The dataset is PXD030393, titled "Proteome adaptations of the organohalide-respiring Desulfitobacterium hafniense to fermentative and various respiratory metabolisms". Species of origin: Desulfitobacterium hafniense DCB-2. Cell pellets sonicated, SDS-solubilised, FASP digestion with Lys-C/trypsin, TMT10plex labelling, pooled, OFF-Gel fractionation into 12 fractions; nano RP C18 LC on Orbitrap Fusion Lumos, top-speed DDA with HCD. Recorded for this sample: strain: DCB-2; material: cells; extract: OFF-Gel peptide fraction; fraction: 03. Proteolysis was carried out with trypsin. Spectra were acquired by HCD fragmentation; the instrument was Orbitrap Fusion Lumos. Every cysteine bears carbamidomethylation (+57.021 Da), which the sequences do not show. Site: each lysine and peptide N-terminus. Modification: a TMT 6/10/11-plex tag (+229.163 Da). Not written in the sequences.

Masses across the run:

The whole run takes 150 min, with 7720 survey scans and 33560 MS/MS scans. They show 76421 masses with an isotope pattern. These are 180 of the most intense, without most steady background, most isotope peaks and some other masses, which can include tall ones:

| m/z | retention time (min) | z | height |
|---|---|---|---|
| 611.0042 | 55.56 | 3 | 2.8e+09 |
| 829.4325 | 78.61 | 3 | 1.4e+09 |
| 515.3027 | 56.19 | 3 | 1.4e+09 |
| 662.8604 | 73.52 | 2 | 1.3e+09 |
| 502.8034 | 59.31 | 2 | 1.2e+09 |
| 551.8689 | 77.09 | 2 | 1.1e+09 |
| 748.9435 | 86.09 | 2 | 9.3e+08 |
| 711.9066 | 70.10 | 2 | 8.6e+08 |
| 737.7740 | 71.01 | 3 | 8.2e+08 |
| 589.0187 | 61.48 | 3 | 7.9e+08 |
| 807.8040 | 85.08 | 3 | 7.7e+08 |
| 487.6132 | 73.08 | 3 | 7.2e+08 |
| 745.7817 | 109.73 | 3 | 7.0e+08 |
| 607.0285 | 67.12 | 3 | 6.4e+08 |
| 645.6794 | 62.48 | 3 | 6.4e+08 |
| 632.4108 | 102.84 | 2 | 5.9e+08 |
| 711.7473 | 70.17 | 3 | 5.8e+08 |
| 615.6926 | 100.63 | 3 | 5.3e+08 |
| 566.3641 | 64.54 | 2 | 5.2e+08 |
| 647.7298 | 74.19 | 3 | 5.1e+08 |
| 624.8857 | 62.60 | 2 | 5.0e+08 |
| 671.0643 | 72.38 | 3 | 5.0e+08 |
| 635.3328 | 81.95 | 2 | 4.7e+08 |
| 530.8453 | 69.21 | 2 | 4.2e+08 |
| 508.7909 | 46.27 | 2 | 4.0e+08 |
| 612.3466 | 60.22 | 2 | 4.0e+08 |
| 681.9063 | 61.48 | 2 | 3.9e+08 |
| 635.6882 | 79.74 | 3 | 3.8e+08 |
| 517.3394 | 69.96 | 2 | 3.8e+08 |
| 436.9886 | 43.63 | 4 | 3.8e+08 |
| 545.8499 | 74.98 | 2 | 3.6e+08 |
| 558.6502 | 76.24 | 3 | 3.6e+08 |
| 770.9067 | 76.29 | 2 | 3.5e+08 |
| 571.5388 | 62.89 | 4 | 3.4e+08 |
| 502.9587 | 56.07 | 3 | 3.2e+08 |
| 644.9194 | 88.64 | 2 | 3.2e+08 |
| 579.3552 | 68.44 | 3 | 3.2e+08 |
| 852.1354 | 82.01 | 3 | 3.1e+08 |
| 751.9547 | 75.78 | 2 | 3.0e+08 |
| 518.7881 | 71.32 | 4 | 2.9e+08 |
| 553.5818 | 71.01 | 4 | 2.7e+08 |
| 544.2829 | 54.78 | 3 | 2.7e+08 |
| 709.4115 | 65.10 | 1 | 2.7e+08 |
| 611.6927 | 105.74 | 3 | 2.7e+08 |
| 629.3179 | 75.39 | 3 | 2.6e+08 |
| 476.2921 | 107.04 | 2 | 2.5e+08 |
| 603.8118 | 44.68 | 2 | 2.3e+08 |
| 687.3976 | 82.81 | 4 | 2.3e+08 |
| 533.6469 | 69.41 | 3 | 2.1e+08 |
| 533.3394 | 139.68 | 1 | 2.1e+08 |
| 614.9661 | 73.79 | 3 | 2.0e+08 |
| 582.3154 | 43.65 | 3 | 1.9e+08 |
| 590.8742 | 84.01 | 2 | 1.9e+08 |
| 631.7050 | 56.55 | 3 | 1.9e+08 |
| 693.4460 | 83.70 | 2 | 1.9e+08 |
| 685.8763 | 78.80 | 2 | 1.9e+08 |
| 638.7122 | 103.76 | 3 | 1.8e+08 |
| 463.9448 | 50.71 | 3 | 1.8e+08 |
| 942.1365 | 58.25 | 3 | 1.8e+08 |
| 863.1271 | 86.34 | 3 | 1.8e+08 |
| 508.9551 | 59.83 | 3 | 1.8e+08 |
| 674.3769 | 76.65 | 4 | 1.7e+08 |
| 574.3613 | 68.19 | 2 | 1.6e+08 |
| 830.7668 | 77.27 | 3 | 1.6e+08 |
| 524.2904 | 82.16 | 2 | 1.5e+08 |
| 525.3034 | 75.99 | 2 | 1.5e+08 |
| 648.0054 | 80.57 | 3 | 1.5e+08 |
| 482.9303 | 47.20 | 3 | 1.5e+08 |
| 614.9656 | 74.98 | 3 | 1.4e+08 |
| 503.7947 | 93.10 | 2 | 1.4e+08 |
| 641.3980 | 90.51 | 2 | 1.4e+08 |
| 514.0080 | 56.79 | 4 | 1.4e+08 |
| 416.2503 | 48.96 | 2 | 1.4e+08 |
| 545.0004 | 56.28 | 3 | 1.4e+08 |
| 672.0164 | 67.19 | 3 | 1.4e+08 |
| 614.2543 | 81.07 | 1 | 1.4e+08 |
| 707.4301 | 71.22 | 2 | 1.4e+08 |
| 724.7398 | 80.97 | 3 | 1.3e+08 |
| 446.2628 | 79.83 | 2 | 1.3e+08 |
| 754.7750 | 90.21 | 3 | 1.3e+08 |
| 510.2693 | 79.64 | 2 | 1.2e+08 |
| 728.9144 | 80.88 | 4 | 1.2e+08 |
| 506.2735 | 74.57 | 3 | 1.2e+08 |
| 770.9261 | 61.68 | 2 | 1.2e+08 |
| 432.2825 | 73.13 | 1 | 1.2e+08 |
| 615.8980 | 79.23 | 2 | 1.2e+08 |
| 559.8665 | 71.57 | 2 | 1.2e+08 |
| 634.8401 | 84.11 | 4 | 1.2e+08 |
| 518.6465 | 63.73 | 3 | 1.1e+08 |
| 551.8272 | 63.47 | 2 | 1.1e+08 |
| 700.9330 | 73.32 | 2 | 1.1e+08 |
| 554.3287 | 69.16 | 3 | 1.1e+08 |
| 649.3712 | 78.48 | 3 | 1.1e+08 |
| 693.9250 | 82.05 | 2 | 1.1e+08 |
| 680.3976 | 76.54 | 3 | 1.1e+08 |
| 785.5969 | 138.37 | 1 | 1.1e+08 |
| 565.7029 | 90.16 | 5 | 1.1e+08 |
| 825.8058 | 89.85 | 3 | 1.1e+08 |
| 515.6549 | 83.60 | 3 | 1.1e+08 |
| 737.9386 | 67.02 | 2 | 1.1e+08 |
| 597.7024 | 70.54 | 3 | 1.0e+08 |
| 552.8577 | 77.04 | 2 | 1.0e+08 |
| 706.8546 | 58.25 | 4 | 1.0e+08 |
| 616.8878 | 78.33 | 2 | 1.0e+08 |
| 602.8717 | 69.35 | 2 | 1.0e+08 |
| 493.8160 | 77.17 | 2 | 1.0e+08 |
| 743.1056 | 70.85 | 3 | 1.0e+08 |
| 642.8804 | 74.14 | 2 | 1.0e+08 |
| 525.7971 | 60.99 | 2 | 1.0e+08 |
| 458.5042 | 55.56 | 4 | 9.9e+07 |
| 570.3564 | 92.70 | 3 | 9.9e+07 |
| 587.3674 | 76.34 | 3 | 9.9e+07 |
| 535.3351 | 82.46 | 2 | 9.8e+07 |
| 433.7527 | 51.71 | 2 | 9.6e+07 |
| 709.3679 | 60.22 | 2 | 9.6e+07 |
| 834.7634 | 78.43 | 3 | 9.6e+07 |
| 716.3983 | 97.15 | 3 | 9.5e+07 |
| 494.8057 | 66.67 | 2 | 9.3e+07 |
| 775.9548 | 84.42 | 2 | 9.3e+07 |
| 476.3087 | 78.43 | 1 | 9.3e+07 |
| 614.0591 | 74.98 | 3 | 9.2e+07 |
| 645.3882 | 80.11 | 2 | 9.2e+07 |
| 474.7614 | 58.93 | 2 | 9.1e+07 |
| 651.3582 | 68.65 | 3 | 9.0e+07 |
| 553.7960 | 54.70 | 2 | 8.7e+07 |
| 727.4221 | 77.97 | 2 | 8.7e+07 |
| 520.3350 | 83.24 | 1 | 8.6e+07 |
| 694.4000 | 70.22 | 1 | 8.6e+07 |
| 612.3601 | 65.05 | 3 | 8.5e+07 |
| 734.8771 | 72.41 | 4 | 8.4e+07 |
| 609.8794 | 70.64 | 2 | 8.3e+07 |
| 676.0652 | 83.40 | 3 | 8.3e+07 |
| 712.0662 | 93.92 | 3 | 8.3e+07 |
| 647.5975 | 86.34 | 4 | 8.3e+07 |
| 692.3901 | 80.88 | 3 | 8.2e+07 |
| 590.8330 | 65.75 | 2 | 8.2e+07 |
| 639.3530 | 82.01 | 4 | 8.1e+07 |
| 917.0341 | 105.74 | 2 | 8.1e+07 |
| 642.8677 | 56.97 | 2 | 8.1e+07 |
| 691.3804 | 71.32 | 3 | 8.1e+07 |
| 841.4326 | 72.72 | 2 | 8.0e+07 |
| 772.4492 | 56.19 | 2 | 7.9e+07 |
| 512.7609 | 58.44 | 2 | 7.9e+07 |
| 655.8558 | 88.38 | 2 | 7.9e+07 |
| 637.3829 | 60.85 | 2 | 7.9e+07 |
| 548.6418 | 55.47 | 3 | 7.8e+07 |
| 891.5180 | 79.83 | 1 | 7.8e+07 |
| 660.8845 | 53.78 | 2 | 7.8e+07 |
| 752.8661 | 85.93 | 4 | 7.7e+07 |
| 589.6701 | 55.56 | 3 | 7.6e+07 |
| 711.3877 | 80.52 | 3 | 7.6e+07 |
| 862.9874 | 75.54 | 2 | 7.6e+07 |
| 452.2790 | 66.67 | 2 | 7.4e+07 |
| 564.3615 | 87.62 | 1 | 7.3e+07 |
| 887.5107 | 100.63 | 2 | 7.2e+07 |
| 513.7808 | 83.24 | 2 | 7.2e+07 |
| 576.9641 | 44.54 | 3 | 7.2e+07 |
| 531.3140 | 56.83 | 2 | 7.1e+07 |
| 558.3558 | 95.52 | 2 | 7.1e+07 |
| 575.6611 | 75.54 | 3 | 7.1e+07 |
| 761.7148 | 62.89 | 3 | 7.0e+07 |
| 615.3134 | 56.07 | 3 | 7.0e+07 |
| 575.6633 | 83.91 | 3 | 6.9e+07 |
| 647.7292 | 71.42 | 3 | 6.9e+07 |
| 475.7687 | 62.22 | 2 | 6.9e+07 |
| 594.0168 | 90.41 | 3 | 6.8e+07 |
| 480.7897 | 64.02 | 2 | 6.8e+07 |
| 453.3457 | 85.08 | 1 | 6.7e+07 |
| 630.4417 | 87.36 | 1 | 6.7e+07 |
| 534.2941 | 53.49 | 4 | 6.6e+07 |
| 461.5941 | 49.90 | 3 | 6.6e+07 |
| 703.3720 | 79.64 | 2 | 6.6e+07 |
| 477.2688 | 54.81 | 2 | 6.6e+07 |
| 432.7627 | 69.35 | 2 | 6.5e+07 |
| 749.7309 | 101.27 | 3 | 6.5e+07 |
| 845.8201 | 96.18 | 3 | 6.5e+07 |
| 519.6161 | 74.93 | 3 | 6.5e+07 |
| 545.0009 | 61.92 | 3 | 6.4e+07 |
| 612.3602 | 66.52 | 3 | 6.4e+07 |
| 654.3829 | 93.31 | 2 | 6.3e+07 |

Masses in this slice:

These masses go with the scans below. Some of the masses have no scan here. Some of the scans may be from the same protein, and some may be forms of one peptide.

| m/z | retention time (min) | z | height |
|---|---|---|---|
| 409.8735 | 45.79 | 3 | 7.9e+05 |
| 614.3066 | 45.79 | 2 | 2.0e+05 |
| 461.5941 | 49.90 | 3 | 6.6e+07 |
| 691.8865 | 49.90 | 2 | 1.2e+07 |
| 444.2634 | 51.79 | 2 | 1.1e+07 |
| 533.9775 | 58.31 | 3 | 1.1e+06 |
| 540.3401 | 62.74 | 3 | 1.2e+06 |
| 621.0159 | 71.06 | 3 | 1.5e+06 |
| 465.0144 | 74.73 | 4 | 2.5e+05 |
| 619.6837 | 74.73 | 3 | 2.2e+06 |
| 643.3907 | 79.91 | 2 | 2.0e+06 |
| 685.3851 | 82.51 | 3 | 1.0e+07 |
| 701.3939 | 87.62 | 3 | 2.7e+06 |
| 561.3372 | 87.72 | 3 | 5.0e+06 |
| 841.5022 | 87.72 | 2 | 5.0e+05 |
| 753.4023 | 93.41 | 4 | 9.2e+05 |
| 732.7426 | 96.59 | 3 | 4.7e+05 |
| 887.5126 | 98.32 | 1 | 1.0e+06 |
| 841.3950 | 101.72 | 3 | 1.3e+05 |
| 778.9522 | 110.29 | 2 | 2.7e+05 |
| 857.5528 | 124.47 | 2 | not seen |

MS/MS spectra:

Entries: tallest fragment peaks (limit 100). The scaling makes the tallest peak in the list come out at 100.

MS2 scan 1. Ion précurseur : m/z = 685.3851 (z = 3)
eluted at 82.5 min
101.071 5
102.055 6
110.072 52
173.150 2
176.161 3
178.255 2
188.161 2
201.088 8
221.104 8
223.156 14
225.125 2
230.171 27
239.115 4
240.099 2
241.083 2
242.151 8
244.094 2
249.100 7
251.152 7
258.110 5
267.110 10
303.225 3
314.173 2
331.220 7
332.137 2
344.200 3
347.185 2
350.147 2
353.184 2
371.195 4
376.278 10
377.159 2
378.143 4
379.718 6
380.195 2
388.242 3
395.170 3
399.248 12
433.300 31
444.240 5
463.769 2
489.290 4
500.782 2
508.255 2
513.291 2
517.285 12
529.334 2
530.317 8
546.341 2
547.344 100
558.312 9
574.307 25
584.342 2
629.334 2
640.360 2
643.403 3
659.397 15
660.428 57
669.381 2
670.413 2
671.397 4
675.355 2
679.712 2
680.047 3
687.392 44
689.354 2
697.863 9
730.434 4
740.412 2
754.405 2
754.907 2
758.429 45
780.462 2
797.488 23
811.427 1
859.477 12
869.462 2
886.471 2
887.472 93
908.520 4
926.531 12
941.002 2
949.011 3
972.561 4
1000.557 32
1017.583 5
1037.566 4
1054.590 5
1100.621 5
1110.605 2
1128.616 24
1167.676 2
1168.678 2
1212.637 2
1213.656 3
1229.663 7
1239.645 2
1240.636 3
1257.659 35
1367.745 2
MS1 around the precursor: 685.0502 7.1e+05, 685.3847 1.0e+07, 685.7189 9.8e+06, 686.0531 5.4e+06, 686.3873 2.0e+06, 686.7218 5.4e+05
Explained peaks: y1 +K 376.278, y2 +G 433.300, y3 +N 547.344, y4 +I 660.428, y5 +H 797.488, y5^2+ 399.248, y6 +E 926.531, y6^2+ 463.769, y7 +Q 1054.590, y8 +L 1167.676, y8^2+ 584.342, y10 +AE 1367.745, y12^3+ +GL 513.291, b1 +T 331.220, b2 +G 388.242, b3 +E 517.285, b4 +G 574.307, b5 +L 687.392, b6 +A 758.429, b7 +E 887.472, b8 +L 1000.557, b9 +Q 1128.616, b10 +E 1257.659, b11^2+ +H 697.863, b12^2+ +I 754.405, b13^2+ +N 811.427, y3-18 529.334, y3-17 530.317, y4-17 643.403, y5-17 780.462, y6-18 908.520, y7-17 1037.566, b5-18 669.381, b6-18 740.412, b7-18 869.462, b9-18 1110.605, b10-18 1239.645, b10-17 1240.636, b11-17^2+ 689.354, a1 303.225, a3 489.290, a5 659.397, a6 730.434, a7 859.477, a8 972.561, a9 1100.621, a10 1229.663, precursor-17^3+ 679.712, AE internal 201.088, HI-28 internal 223.156, EH-28 internal 239.115, QE-18 internal 240.099, LQ internal 242.151, GEG internal 244.094, EH-18 internal 249.100, HI internal 251.152, QE internal 258.110, EH internal 267.110, LAE internal 314.173, ELQ-18 internal 353.184, ELQ internal 371.195, QEH-18 internal 377.159, EHI internal 380.195, QEH internal 395.170, LQEH internal 508.255, immonium Q 101.071, immonium E 102.055, immonium H 110.072, whole tag 230.171, precursor-17^3+ iso1 680.047, b12^2+ iso1 754.907, y8 iso1 1168.678
Shortlist:
#1 TGEGLAELQEHINGK (confidence 0.99)
From: Small ribosomal subunit biogenesis GTPase RsgA (rsgA, B8FS71)

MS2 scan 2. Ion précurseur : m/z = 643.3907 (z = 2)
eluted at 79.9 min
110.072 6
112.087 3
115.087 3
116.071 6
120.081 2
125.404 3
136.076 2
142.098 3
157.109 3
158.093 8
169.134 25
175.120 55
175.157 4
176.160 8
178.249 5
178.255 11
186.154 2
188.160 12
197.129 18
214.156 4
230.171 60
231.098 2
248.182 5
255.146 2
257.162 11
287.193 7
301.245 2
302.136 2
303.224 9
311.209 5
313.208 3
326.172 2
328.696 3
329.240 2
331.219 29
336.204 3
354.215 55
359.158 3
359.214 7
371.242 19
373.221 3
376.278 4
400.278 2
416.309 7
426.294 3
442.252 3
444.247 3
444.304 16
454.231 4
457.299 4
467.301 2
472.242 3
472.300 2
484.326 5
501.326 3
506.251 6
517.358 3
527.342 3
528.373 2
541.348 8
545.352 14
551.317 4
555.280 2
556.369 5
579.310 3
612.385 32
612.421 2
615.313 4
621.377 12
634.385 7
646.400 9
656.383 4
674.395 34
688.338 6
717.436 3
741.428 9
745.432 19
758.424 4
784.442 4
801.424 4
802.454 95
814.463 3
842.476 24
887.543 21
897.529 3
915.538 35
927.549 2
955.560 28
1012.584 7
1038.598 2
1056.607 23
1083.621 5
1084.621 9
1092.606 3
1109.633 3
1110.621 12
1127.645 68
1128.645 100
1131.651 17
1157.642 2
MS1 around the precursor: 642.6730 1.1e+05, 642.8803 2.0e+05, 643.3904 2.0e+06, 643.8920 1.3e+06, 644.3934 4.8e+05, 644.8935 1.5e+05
Explained peaks: y1 +R 175.120, y3 +PV 371.242, y4 +L 484.326, y5 +G 541.348, y6 +A 612.385, y7 +E 741.428, y8 +T 842.476, y9 +L 955.560, b1 +T 331.219, b2 +L 444.304, b3 +T 545.352, b4 +E 674.395, b5 +A 745.432, b6 +G 802.454, b7 +L 915.538, b8 +P 1012.584, y1-18 157.109, y1-17 158.093, y2-17 257.162, y3-17 354.215, y4-17 467.301, b2-18 426.294, b3-18 527.342, b4-18 656.383, b6-18 784.442, b7-18 897.529, a1 303.224, a2 416.309, a3 517.358, a4 646.400, a5 717.436, a7 887.543, precursor-18^2+ 634.385, PV-28 internal 169.134, PV internal 197.129, TE internal 231.098, TEA internal 302.136, TEAG internal 359.158, immonium R-17 112.087, whole tag 230.171
Shortlist:
#1 TLTEAGLPVR (confidence 0.99)
From: Bifunctional purine biosynthesis protein PurH (purH, B8FP05)

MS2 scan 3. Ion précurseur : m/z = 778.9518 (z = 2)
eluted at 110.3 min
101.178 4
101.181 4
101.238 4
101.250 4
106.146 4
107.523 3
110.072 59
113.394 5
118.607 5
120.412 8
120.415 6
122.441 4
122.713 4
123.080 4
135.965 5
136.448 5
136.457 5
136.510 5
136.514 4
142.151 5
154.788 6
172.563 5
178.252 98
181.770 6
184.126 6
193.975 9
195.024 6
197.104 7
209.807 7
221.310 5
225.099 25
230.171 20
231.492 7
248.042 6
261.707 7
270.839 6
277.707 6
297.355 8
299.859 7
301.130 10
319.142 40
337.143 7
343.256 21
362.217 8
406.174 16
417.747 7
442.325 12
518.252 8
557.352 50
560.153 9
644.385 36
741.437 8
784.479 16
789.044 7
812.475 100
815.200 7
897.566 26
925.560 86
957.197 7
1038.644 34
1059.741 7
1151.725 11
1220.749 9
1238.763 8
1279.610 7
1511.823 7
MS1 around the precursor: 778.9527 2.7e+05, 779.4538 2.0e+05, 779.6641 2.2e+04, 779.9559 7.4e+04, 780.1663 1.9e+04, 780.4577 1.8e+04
Explained peaks: y2 +HY 319.142, y3 +S 406.174, b1 +L 343.256, b2 +V 442.325, b3 +D 557.352, b4 +S 644.385, b5 +P 741.437, b6 +A 812.475, b7 +I 925.560, b8 +I 1038.644, b9 +L 1151.725, b10 +S 1238.763, y2-18 301.130, b10-18 1220.749, a6 784.479, a7 897.566, SH-28 internal 197.104, SH internal 225.099, immonium H 110.072, whole tag 230.171
Shortlist:
#1 LVDSPAIILSHY (confidence 0.99)
From: Chaperone protein HtpG (htpG, Q24VT7)

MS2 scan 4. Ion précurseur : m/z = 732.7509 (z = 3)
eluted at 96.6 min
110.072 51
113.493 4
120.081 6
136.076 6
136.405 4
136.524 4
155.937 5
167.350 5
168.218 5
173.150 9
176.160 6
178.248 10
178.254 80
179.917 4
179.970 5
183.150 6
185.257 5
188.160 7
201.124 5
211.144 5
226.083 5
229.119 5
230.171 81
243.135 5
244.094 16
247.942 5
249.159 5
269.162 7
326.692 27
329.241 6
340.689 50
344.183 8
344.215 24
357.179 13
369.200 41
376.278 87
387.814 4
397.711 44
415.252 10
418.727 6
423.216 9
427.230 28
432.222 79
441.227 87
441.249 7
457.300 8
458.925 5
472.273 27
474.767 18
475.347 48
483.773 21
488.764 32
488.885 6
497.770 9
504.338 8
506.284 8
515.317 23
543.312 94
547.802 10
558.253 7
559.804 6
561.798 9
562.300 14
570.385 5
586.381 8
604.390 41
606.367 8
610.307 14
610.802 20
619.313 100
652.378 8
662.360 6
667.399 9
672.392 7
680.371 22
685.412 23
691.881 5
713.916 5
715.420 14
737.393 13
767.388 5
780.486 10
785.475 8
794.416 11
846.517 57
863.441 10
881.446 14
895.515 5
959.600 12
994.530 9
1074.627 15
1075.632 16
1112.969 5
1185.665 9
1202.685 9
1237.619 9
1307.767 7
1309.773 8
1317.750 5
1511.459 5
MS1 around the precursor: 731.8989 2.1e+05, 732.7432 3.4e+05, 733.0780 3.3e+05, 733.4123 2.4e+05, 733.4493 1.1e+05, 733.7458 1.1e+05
Explained peaks: y1 +K 376.278, y2 +V 475.347, y3 +E 604.390, y5 +LE 846.517, y6 +I 959.600, y7 +D 1074.627, y8 +Q 1202.685, b1 +N 344.215, b2 +A 415.252, b3 +G 472.273, b4 +A 543.312, b5 +H 680.371, b5^2+ 340.689, b6 +G 737.393, b6^2+ 369.200, b7 +G 794.416, b7^2+ 397.711, b8 +S 881.446, b8^2+ 441.227, b9 +I 994.530, b9^2+ 497.770, b10^2+ +Q 561.798, b11 +D 1237.619, b11^2+ 619.313, y3-18 586.381, y4-18 715.420, y8-17 1185.665, b5-18 662.360, b8-18 863.441, b8-18^2+ 432.222, b9-18^2+ 488.764, b11-18^2+ 610.307, b11-17^2+ 610.802, a4 515.317, a5 652.378, SI internal 201.124, DI internal 229.119, LE internal 243.135, QD internal 244.094, IQD internal 357.179, immonium H 110.072, whole tag 230.171, y7 iso1 1075.632
Shortlist:
#1 NAGAHGGSIQDILEEVK (confidence 0.90)
From: UDP-N-acetylenolpyruvoylglucosamine reductase (murB, B8FT55)

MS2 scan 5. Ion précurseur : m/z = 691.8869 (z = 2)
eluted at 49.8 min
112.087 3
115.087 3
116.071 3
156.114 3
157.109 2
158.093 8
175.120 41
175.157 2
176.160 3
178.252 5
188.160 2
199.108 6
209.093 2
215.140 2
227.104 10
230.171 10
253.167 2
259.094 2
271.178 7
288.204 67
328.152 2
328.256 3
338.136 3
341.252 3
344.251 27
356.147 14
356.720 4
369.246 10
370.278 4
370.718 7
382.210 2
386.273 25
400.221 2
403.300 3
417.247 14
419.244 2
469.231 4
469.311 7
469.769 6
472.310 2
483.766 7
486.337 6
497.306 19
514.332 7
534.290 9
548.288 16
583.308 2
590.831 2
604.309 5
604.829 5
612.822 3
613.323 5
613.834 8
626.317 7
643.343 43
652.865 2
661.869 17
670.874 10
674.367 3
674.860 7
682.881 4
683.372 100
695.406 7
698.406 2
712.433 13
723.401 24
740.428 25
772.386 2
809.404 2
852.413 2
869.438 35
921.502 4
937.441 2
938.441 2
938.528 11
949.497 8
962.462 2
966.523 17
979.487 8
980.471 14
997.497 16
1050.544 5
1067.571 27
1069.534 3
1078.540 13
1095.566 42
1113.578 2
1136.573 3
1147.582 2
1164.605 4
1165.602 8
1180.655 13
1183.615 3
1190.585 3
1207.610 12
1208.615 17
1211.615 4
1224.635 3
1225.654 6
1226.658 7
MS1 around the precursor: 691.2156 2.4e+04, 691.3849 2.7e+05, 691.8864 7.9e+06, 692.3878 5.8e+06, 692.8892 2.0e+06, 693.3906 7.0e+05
Explained peaks: y1 +R 175.120, y2 +L 288.204, y3 +E 417.247, y5 +PE 643.343, y6 +E 772.386, y7 +P 869.438, y8 +Q 997.497, b1 +R 386.273, b2 +Q 514.332, b4 +PE 740.428, b4^2+ 370.718, b5^2+ +P 419.244, b6 +E 966.523, b6^2+ 483.766, b7 +E 1095.566, b7^2+ 548.288, b8^2+ +L 604.829, y1-18 157.109, y1-17 158.093, y2-17 271.178, y3-17 400.221, y5-17 626.317, y7-17 852.413, y8-18 979.487, y8-17 980.471, b2-17 497.306, b4-17 723.401, b6-17 949.497, b7-17 1078.540, a2 486.337, a4 712.433, a6 938.528, a7 1067.571, precursor-18^2+ 682.881, precursor-17^2+ 683.372, PE-28 internal 199.108, PE-18 internal 209.093, PE internal 227.104, EE internal 259.094, EPE-18 internal 338.136, EPE internal 356.147, PEEL internal 469.231, immonium R-17 112.087, whole tag 230.171
Shortlist:
#1 RQPEPEELR (confidence 0.99)
From: Bifunctional purine biosynthesis protein PurH (purH, B8FP05)

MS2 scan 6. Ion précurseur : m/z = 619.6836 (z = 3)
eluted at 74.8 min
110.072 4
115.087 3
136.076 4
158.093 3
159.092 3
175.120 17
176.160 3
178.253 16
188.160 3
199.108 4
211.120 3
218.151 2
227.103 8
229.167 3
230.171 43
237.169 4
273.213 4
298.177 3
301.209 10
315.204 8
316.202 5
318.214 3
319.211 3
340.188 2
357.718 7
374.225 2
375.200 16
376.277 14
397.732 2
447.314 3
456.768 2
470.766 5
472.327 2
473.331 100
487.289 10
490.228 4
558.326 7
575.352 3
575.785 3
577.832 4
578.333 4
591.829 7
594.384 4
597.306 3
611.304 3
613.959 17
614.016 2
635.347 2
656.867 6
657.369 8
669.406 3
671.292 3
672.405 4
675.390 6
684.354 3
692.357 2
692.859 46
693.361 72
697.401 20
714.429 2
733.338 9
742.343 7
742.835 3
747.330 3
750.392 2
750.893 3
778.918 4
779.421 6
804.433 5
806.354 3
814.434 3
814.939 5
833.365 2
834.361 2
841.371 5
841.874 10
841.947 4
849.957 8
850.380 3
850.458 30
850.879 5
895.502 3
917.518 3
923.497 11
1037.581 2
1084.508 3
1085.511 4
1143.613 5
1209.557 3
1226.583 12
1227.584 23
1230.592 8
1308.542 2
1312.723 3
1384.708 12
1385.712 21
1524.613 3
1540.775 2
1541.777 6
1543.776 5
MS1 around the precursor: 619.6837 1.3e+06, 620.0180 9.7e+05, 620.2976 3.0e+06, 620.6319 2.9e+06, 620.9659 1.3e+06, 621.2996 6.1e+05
Explained peaks: y1 +K 376.277, y2 +P 473.331, y2^2+ 237.169, y4 +SD 675.390, y5 +E 804.433, y6 +L 917.518, y8 +PE 1143.613, y11^2+ +WAR 778.918, b1 +A 301.209, b2 +W 487.289, b3 +A 558.326, b4 +R 714.429, b4^2+ 357.718, b6^2+ +PE 470.766, b8^2+ +LE 591.829, b9^2+ +S 635.347, b10 +D 1384.708, b10^2+ 692.859, b4-17 697.401, b5-17^2+ 397.732, b6-17 923.497, a1 273.213, PEL internal 340.188, PELESD internal 671.292, immonium W 159.092, whole tag 230.171, b10^2+ iso1 693.361, y11^2+ iso1 779.421
Shortlist:
#1 AWARPELESDPK (confidence 0.99)
From: tRNA (guanine-N(7)-)-methyltransferase (trmB, B8G1D7)

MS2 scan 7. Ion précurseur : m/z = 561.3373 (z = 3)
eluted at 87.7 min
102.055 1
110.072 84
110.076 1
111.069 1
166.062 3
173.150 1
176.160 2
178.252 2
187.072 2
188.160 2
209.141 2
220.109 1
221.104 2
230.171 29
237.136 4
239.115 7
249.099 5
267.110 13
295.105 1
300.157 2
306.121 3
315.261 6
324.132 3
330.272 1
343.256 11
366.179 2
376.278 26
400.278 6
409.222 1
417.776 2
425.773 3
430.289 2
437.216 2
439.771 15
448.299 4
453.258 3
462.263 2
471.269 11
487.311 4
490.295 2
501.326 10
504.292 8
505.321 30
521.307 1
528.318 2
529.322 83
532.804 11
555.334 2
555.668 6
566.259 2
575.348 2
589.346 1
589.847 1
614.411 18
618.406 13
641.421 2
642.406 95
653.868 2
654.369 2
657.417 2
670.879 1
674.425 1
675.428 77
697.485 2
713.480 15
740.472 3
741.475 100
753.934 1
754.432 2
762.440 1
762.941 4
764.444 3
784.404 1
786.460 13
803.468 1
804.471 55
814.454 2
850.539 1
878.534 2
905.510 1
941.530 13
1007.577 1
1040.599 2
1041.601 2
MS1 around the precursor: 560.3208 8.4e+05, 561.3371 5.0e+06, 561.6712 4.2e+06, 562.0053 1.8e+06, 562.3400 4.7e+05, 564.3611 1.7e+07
Explained peaks: y1 +K 376.278, y2 +E 505.321, y3 +L 618.406, y4 +G 675.428, y5 +E 804.471, y6 +H 941.530, y6^2+ 471.269, y7 +V 1040.599, b1 +I 343.256, b2 +G 400.278, b3 +E 529.322, b4 +I 642.406, b5 +V 741.475, b6 +H 878.534, b6^2+ 439.771, b7 +E 1007.577, b7^2+ 504.292, b8^2+ +G 532.804, b9^2+ +L 589.346, b10^2+ +E 653.868, y2-18 487.311, y4-18 657.417, y5-18 786.460, y6-18^2+ 462.263, a1 315.261, a3 501.326, a4 614.411, a5 713.480, a6 850.539, precursor-18^3+ 555.334, GE internal 187.072, VH-28 internal 209.141, VH internal 237.136, HE-28 internal 239.115, HE-18 internal 249.099, HE internal 267.110, GEI internal 300.157, HEG-18 internal 306.121, HEG internal 324.132, VHE internal 366.179, HEGL internal 437.216, immonium E 102.055, immonium H 110.072, whole tag 230.171, b9^2+ iso1 589.847, b10^2+ iso1 654.369, y7 iso1 1041.601
Shortlist:
#1 IGEIVHEGLEK (confidence 0.99)
From: DUF445 domain-containing protein (Dhaf_4525, B8FWM8)

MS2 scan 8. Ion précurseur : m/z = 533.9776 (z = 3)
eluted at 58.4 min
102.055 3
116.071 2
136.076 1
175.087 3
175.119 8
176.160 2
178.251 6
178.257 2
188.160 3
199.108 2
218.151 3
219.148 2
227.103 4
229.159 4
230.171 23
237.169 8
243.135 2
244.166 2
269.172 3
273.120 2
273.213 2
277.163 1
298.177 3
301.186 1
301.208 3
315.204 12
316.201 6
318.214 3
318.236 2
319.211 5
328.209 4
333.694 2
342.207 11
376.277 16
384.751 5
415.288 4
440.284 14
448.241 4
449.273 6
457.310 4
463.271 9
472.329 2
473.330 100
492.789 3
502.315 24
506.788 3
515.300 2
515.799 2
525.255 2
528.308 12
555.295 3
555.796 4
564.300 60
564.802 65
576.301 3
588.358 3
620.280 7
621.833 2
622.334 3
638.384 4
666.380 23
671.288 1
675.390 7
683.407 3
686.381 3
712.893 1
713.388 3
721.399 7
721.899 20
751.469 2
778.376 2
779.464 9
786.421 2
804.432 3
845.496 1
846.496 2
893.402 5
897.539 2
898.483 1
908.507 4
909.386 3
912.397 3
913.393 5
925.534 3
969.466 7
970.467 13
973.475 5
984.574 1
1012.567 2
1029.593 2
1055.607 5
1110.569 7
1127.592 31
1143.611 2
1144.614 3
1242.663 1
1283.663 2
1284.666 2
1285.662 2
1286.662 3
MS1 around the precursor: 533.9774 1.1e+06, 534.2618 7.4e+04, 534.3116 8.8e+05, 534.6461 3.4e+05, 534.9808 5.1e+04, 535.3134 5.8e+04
Compared with scan 6, this peptide measures about 257.12 Da lighter. Recurring here: that scan's b1, y1, y2, y2^2+, y4, y5 and y8. Shifted by that mass, divided by the ion's charge: scan 6's b4 to 457.310 (b2 here), b4^2+ to 229.159 (b2^2+ here), b6^2+ to 342.207 (b4^2+ here), b8^2+ to 463.271 (b6^2+ here), b9^2+ to 506.788 (b7^2+ here).
Explained peaks: y1 +K 376.277, y2 +P 473.330, y2^2+ 237.169, y3 +D 588.358, y4 +S 675.390, y5 +E 804.432, y8 +PEL 1143.611, b1 +A 301.208, b2 +R 457.310, b2^2+ 229.159, b4 +PE 683.407, b4^2+ 342.207, b6 +LE 925.534, b6^2+ 463.271, b7 +S 1012.567, b7^2+ 506.788, b8 +D 1127.592, b8^2+ 564.300, y5-18 786.421, b2-17 440.284, b3-17^2+ 269.172, b4-17 666.380, b4-17^2+ 333.694, b5-17 779.464, b6-17 908.507, b8-17 1110.569, b8-18^2+ 555.295, a1 273.213, a6 897.539, a7 984.574, PE-28 internal 199.108, PE internal 227.103, EL internal 243.135, PELESD internal 671.288, immonium E 102.055, whole tag 230.171, b8-18^2+ iso1 555.796, b8^2+ iso1 564.802, y8 iso1 1144.614
Shortlist:
#1 ARPELESDPK (confidence 0.99)
From: tRNA (guanine-N(7)-)-methyltransferase (trmB, B8G1D7)

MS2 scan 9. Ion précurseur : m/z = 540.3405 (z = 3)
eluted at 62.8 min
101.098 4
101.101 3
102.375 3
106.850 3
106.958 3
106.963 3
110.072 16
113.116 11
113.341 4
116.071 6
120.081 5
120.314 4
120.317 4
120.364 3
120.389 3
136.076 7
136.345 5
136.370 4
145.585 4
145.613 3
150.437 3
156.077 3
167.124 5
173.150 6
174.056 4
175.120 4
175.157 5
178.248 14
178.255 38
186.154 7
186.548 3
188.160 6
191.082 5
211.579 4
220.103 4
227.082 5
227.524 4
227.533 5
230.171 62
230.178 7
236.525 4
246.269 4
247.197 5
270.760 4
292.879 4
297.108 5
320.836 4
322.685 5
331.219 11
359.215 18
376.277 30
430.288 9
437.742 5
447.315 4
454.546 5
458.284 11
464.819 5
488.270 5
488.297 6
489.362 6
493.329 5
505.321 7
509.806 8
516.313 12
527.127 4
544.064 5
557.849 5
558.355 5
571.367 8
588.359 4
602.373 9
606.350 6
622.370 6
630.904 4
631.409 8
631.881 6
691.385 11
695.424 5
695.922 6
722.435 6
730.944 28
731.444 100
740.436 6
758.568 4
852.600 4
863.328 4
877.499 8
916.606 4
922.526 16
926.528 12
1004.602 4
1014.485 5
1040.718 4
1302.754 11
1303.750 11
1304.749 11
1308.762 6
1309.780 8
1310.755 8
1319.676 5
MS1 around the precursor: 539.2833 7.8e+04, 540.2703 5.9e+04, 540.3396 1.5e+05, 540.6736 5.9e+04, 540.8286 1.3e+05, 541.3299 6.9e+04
Explained peaks: y1 +K 376.277, y2 +E 505.321, y4 +GE 691.385, y7^2+ +VIK 630.904, b1 +E 359.215, b2 +V 458.284, b3 +I 571.367, b4^2+ +K 464.819, b5^2+ +G 493.329, b6^2+ +E 557.849, b7^2+ +E 622.370, y2-17 488.297, y5-17^2+ 516.313, a1 331.219, a2 430.288, whole tag 230.171, b6^2+ iso1 558.355
Shortlist:
#1 EVIKGEEK (confidence 0.99)
From: DUF4179 domain-containing protein (Dhaf_2272, B8FSU2)

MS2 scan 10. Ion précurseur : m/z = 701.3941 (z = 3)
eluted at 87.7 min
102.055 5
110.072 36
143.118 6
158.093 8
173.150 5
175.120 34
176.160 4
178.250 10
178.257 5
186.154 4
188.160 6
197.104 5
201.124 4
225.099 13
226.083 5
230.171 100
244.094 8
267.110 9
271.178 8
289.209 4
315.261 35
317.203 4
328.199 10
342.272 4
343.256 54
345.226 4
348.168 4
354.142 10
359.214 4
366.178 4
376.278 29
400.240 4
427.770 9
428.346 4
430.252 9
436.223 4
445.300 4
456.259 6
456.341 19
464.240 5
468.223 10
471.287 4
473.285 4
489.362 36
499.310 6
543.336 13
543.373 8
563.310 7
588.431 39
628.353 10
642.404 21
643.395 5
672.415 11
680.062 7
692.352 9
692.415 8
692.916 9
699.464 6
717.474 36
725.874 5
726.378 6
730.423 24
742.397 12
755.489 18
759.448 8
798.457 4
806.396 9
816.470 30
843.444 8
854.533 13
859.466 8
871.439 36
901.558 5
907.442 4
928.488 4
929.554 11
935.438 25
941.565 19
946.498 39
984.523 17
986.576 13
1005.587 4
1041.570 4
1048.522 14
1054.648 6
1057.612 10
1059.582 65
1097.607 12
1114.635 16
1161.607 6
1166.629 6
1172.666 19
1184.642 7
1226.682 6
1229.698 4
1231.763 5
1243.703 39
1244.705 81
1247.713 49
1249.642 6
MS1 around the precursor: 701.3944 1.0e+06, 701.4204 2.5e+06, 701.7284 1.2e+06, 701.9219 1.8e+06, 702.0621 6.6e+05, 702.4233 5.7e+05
Explained peaks: y1 +K 376.278, y2 +L 489.362, y3 +V 588.431, y4 +E 717.474, y5 +H 854.533, y5^2+ 427.770, y6 +S 941.565, y6^2+ 471.287, y7 +L 1054.648, b1 +S 317.203, b2 +M(+15.99) 464.240, b3 +V 563.310, b4 +E 692.352, b5 +N 806.396, b6 +E 935.438, b7 +L 1048.522, b8 +L 1161.607, y4-18 699.464, b2-64 400.240, b3-64 499.310, b4-64 628.353, b5-64 742.397, b6-64 871.439, b7-64 984.523, b8-64 1097.607, b9-64 1184.642, a1 289.209, a6 907.442, precursor-64^3+ 680.062, HEV-18 internal 348.168, SHE internal 354.142, HEV internal 366.178, immonium E 102.055, immonium H 110.072, whole tag 230.171
Shortlist:
#1 SM(+15.99)VENELLSHEVLK (confidence 0.99)
From: DUF445 domain-containing protein (Dhaf_4525, B8FWM8)

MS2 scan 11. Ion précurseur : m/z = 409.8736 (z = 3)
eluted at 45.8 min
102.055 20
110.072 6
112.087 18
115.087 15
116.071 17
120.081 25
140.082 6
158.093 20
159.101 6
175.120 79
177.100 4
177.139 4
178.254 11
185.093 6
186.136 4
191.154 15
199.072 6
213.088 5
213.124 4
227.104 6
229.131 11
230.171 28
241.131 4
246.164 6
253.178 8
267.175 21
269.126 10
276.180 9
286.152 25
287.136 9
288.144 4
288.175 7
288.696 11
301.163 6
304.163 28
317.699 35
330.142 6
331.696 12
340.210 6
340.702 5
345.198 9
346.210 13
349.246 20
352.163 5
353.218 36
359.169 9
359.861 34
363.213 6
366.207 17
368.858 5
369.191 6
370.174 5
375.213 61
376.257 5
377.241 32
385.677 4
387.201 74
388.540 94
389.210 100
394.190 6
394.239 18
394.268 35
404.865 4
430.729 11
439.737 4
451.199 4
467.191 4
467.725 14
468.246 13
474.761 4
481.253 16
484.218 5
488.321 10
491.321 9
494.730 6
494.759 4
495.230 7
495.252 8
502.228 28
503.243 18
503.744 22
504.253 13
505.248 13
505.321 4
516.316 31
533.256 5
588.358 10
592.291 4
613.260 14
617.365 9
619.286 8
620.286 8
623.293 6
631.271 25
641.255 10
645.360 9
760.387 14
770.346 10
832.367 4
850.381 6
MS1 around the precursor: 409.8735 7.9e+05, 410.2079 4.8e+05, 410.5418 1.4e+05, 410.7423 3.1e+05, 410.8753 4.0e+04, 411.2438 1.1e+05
Explained peaks: y1 +R 175.120, y2 +E 304.163, y3 +M(+15.99) 451.199, b1 +F 377.241, b2^2+ +R 267.175, b3^2+ +E 331.696, b4^2+ +D 389.210, y1-17 158.093, y2-18 286.152, y2-17 287.136, y3-64 387.201, y4-64 502.228, y5-64 631.271, b2-17 516.316, b3-17 645.360, b4-17 760.387, a1 349.246, precursor-64^3+ 388.540, immonium E 102.055, immonium R-17 112.087, immonium F 120.081, whole tag 230.171
Shortlist:
#1 FREDM(+15.99)ER (confidence 0.85)
#2 none of these (confidence 0.15)
From: Transcriptional regulator, TetR family (Dhaf_1692, B8FPS4)

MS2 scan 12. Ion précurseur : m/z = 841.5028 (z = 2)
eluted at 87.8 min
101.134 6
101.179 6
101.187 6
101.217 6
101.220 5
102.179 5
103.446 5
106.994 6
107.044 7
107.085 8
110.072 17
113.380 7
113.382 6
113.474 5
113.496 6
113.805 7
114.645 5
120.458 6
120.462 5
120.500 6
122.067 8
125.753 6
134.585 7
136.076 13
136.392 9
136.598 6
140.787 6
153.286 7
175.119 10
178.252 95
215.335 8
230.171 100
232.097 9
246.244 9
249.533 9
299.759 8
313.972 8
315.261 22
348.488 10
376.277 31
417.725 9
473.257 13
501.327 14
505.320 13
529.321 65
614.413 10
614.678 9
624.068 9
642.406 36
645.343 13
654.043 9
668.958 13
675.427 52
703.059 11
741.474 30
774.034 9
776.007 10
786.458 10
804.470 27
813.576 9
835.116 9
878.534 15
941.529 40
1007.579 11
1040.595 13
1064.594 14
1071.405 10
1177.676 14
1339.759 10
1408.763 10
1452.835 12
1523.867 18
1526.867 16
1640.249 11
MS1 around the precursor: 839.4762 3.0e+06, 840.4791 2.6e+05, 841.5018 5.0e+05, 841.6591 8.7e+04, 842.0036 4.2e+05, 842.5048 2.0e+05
Same neutral mass as scan 7, at another charge and at about the same time. Recurring here: that scan's b6, b7, y1, y2, y4, y5, y6 and y7.
Explained peaks: y1 +K 376.277, y2 +E 505.320, y4 +GL 675.427, y5 +E 804.470, y6 +H 941.529, y7 +V 1040.595, y10 +GEI 1339.759, b3 +IGE 529.321, b4 +I 642.406, b5 +V 741.474, b6 +H 878.534, b7 +E 1007.579, b8 +G 1064.594, b9 +L 1177.676, y5-18 786.458, a1 315.261, a3 501.327, a4 614.413, immonium H 110.072, whole tag 230.171
Shortlist:
#1 IGEIVHEGLEK (confidence 0.99)
From: DUF445 domain-containing protein (Dhaf_4525, B8FWM8)

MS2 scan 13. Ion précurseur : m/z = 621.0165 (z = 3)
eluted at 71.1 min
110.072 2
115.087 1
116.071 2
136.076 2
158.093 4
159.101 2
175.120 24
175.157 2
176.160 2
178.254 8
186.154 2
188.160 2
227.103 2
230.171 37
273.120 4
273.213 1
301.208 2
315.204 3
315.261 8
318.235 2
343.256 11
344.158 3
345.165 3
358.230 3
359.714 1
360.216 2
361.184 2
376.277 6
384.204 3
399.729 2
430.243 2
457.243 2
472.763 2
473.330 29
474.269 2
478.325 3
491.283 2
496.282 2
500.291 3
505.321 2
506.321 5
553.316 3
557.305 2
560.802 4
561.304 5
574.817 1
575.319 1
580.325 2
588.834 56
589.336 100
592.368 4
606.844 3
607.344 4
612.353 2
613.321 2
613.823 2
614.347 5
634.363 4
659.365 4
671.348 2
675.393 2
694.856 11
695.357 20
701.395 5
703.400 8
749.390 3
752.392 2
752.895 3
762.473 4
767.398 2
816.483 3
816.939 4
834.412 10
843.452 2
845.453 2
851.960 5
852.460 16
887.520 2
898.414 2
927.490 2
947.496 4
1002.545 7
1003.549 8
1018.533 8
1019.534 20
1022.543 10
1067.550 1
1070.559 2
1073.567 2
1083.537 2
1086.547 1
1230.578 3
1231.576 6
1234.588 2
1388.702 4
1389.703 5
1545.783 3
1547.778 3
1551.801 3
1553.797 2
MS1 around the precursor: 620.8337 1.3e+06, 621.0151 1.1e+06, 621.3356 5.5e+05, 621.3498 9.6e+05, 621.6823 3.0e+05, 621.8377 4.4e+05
Explained peaks: y1 +K 376.277, y2 +P 473.330, y4 +SD 675.393, b1 +A 301.208, b2 +W(+3.99) 491.283, b4^2+ +AR 359.714, b6^2+ +PE 472.763, b10 1388.702, b10^2+ 694.856, b4-17 701.395, b5-17^2+ 399.729, b6-17 927.490, a1 273.213, whole tag 230.171, b10 iso1 1389.703
Shortlist:
#1 AW(+3.99)ARPELESDPK (confidence 0.40)
#2 none of these (confidence 0.60)
From: tRNA (guanine-N(7)-)-methyltransferase (trmB, B8G1D7), if the peptide is right

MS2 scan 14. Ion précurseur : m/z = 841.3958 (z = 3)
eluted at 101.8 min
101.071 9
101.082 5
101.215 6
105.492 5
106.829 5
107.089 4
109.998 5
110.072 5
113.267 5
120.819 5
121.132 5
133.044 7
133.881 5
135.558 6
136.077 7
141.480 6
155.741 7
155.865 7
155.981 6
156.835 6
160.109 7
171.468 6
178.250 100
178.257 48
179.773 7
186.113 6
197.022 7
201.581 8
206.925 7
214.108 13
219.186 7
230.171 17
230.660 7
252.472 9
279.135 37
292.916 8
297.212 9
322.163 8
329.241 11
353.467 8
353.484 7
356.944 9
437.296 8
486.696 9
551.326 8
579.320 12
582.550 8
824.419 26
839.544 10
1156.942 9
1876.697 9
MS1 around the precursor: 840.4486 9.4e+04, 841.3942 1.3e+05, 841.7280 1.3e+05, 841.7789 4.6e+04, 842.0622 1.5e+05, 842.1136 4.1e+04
Explained peaks: no ion series assigned
Shortlist: no reliable match

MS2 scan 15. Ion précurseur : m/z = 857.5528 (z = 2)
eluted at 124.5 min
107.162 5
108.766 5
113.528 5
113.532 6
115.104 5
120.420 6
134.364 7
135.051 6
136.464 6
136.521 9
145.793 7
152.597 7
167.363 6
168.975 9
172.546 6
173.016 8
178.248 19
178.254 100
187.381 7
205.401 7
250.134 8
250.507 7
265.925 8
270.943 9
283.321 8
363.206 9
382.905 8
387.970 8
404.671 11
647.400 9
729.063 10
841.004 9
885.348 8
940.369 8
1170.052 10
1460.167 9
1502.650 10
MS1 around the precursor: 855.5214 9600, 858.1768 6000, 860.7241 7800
Explained peaks: no ion series assigned
Shortlist: none found

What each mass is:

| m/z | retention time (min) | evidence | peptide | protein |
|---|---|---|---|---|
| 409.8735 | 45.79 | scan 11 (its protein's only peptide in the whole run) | FREDM(+15.99)ER | Transcriptional regulator, TetR family (B8FPS4) (rests on one peptide) |
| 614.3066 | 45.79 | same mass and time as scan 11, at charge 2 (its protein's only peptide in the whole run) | FREDM(+15.99)ER | Transcriptional regulator, TetR family (B8FPS4) (rests on one peptide) |
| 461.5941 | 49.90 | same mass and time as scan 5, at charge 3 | RQPEPEELR | purH |
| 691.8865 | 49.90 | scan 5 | RQPEPEELR | purH |
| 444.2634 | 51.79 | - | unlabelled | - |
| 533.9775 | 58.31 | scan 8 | ARPELESDPK | trmB |
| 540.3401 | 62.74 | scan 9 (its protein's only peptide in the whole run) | EVIKGEEK | DUF4179 domain-containing protein (B8FSU2) (rests on one peptide) |
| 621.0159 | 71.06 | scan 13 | AW(+3.99)ARPELESDPK (only a guess) | trmB, if the peptide is right |
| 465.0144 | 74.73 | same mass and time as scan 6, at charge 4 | AWARPELESDPK | trmB |
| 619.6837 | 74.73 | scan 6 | AWARPELESDPK | trmB |
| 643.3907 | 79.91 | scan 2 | TLTEAGLPVR | purH |
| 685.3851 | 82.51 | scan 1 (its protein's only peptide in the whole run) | TGEGLAELQEHINGK | rsgA (rests on one peptide) |
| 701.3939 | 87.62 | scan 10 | SM(+15.99)VENELLSHEVLK | DUF445 domain-containing protein (B8FWM8) |
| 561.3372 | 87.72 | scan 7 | IGEIVHEGLEK | DUF445 domain-containing protein (B8FWM8) |
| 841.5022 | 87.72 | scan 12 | IGEIVHEGLEK | DUF445 domain-containing protein (B8FWM8) |
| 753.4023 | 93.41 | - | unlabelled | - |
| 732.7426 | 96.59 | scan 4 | NAGAHGGSIQDILEEVK | murB |
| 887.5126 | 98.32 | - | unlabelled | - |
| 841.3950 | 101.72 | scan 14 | unlabelled | - |
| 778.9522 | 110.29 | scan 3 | LVDSPAIILSHY | htpG |
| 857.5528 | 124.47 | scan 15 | unlabelled | - |

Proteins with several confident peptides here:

- Scans 2 and 5: 2 peptides of Bifunctional purine biosynthesis protein PurH (purH, B8FP05). These scans cover residues 38-47 and 399-407 of its 518 residues.
- Scans 6 and 8: 2 peptides of tRNA (guanine-N(7)-)-methyltransferase (trmB, B8G1D7). These scans cover residues 7-18 of its 213 residues. Scan 13 may belong here too.
- Scans 7, 10 and 12: 2 peptides of DUF445 domain-containing protein (Dhaf_4525, B8FWM8). These scans cover residues 101-114 and 353-363 of its 407 residues.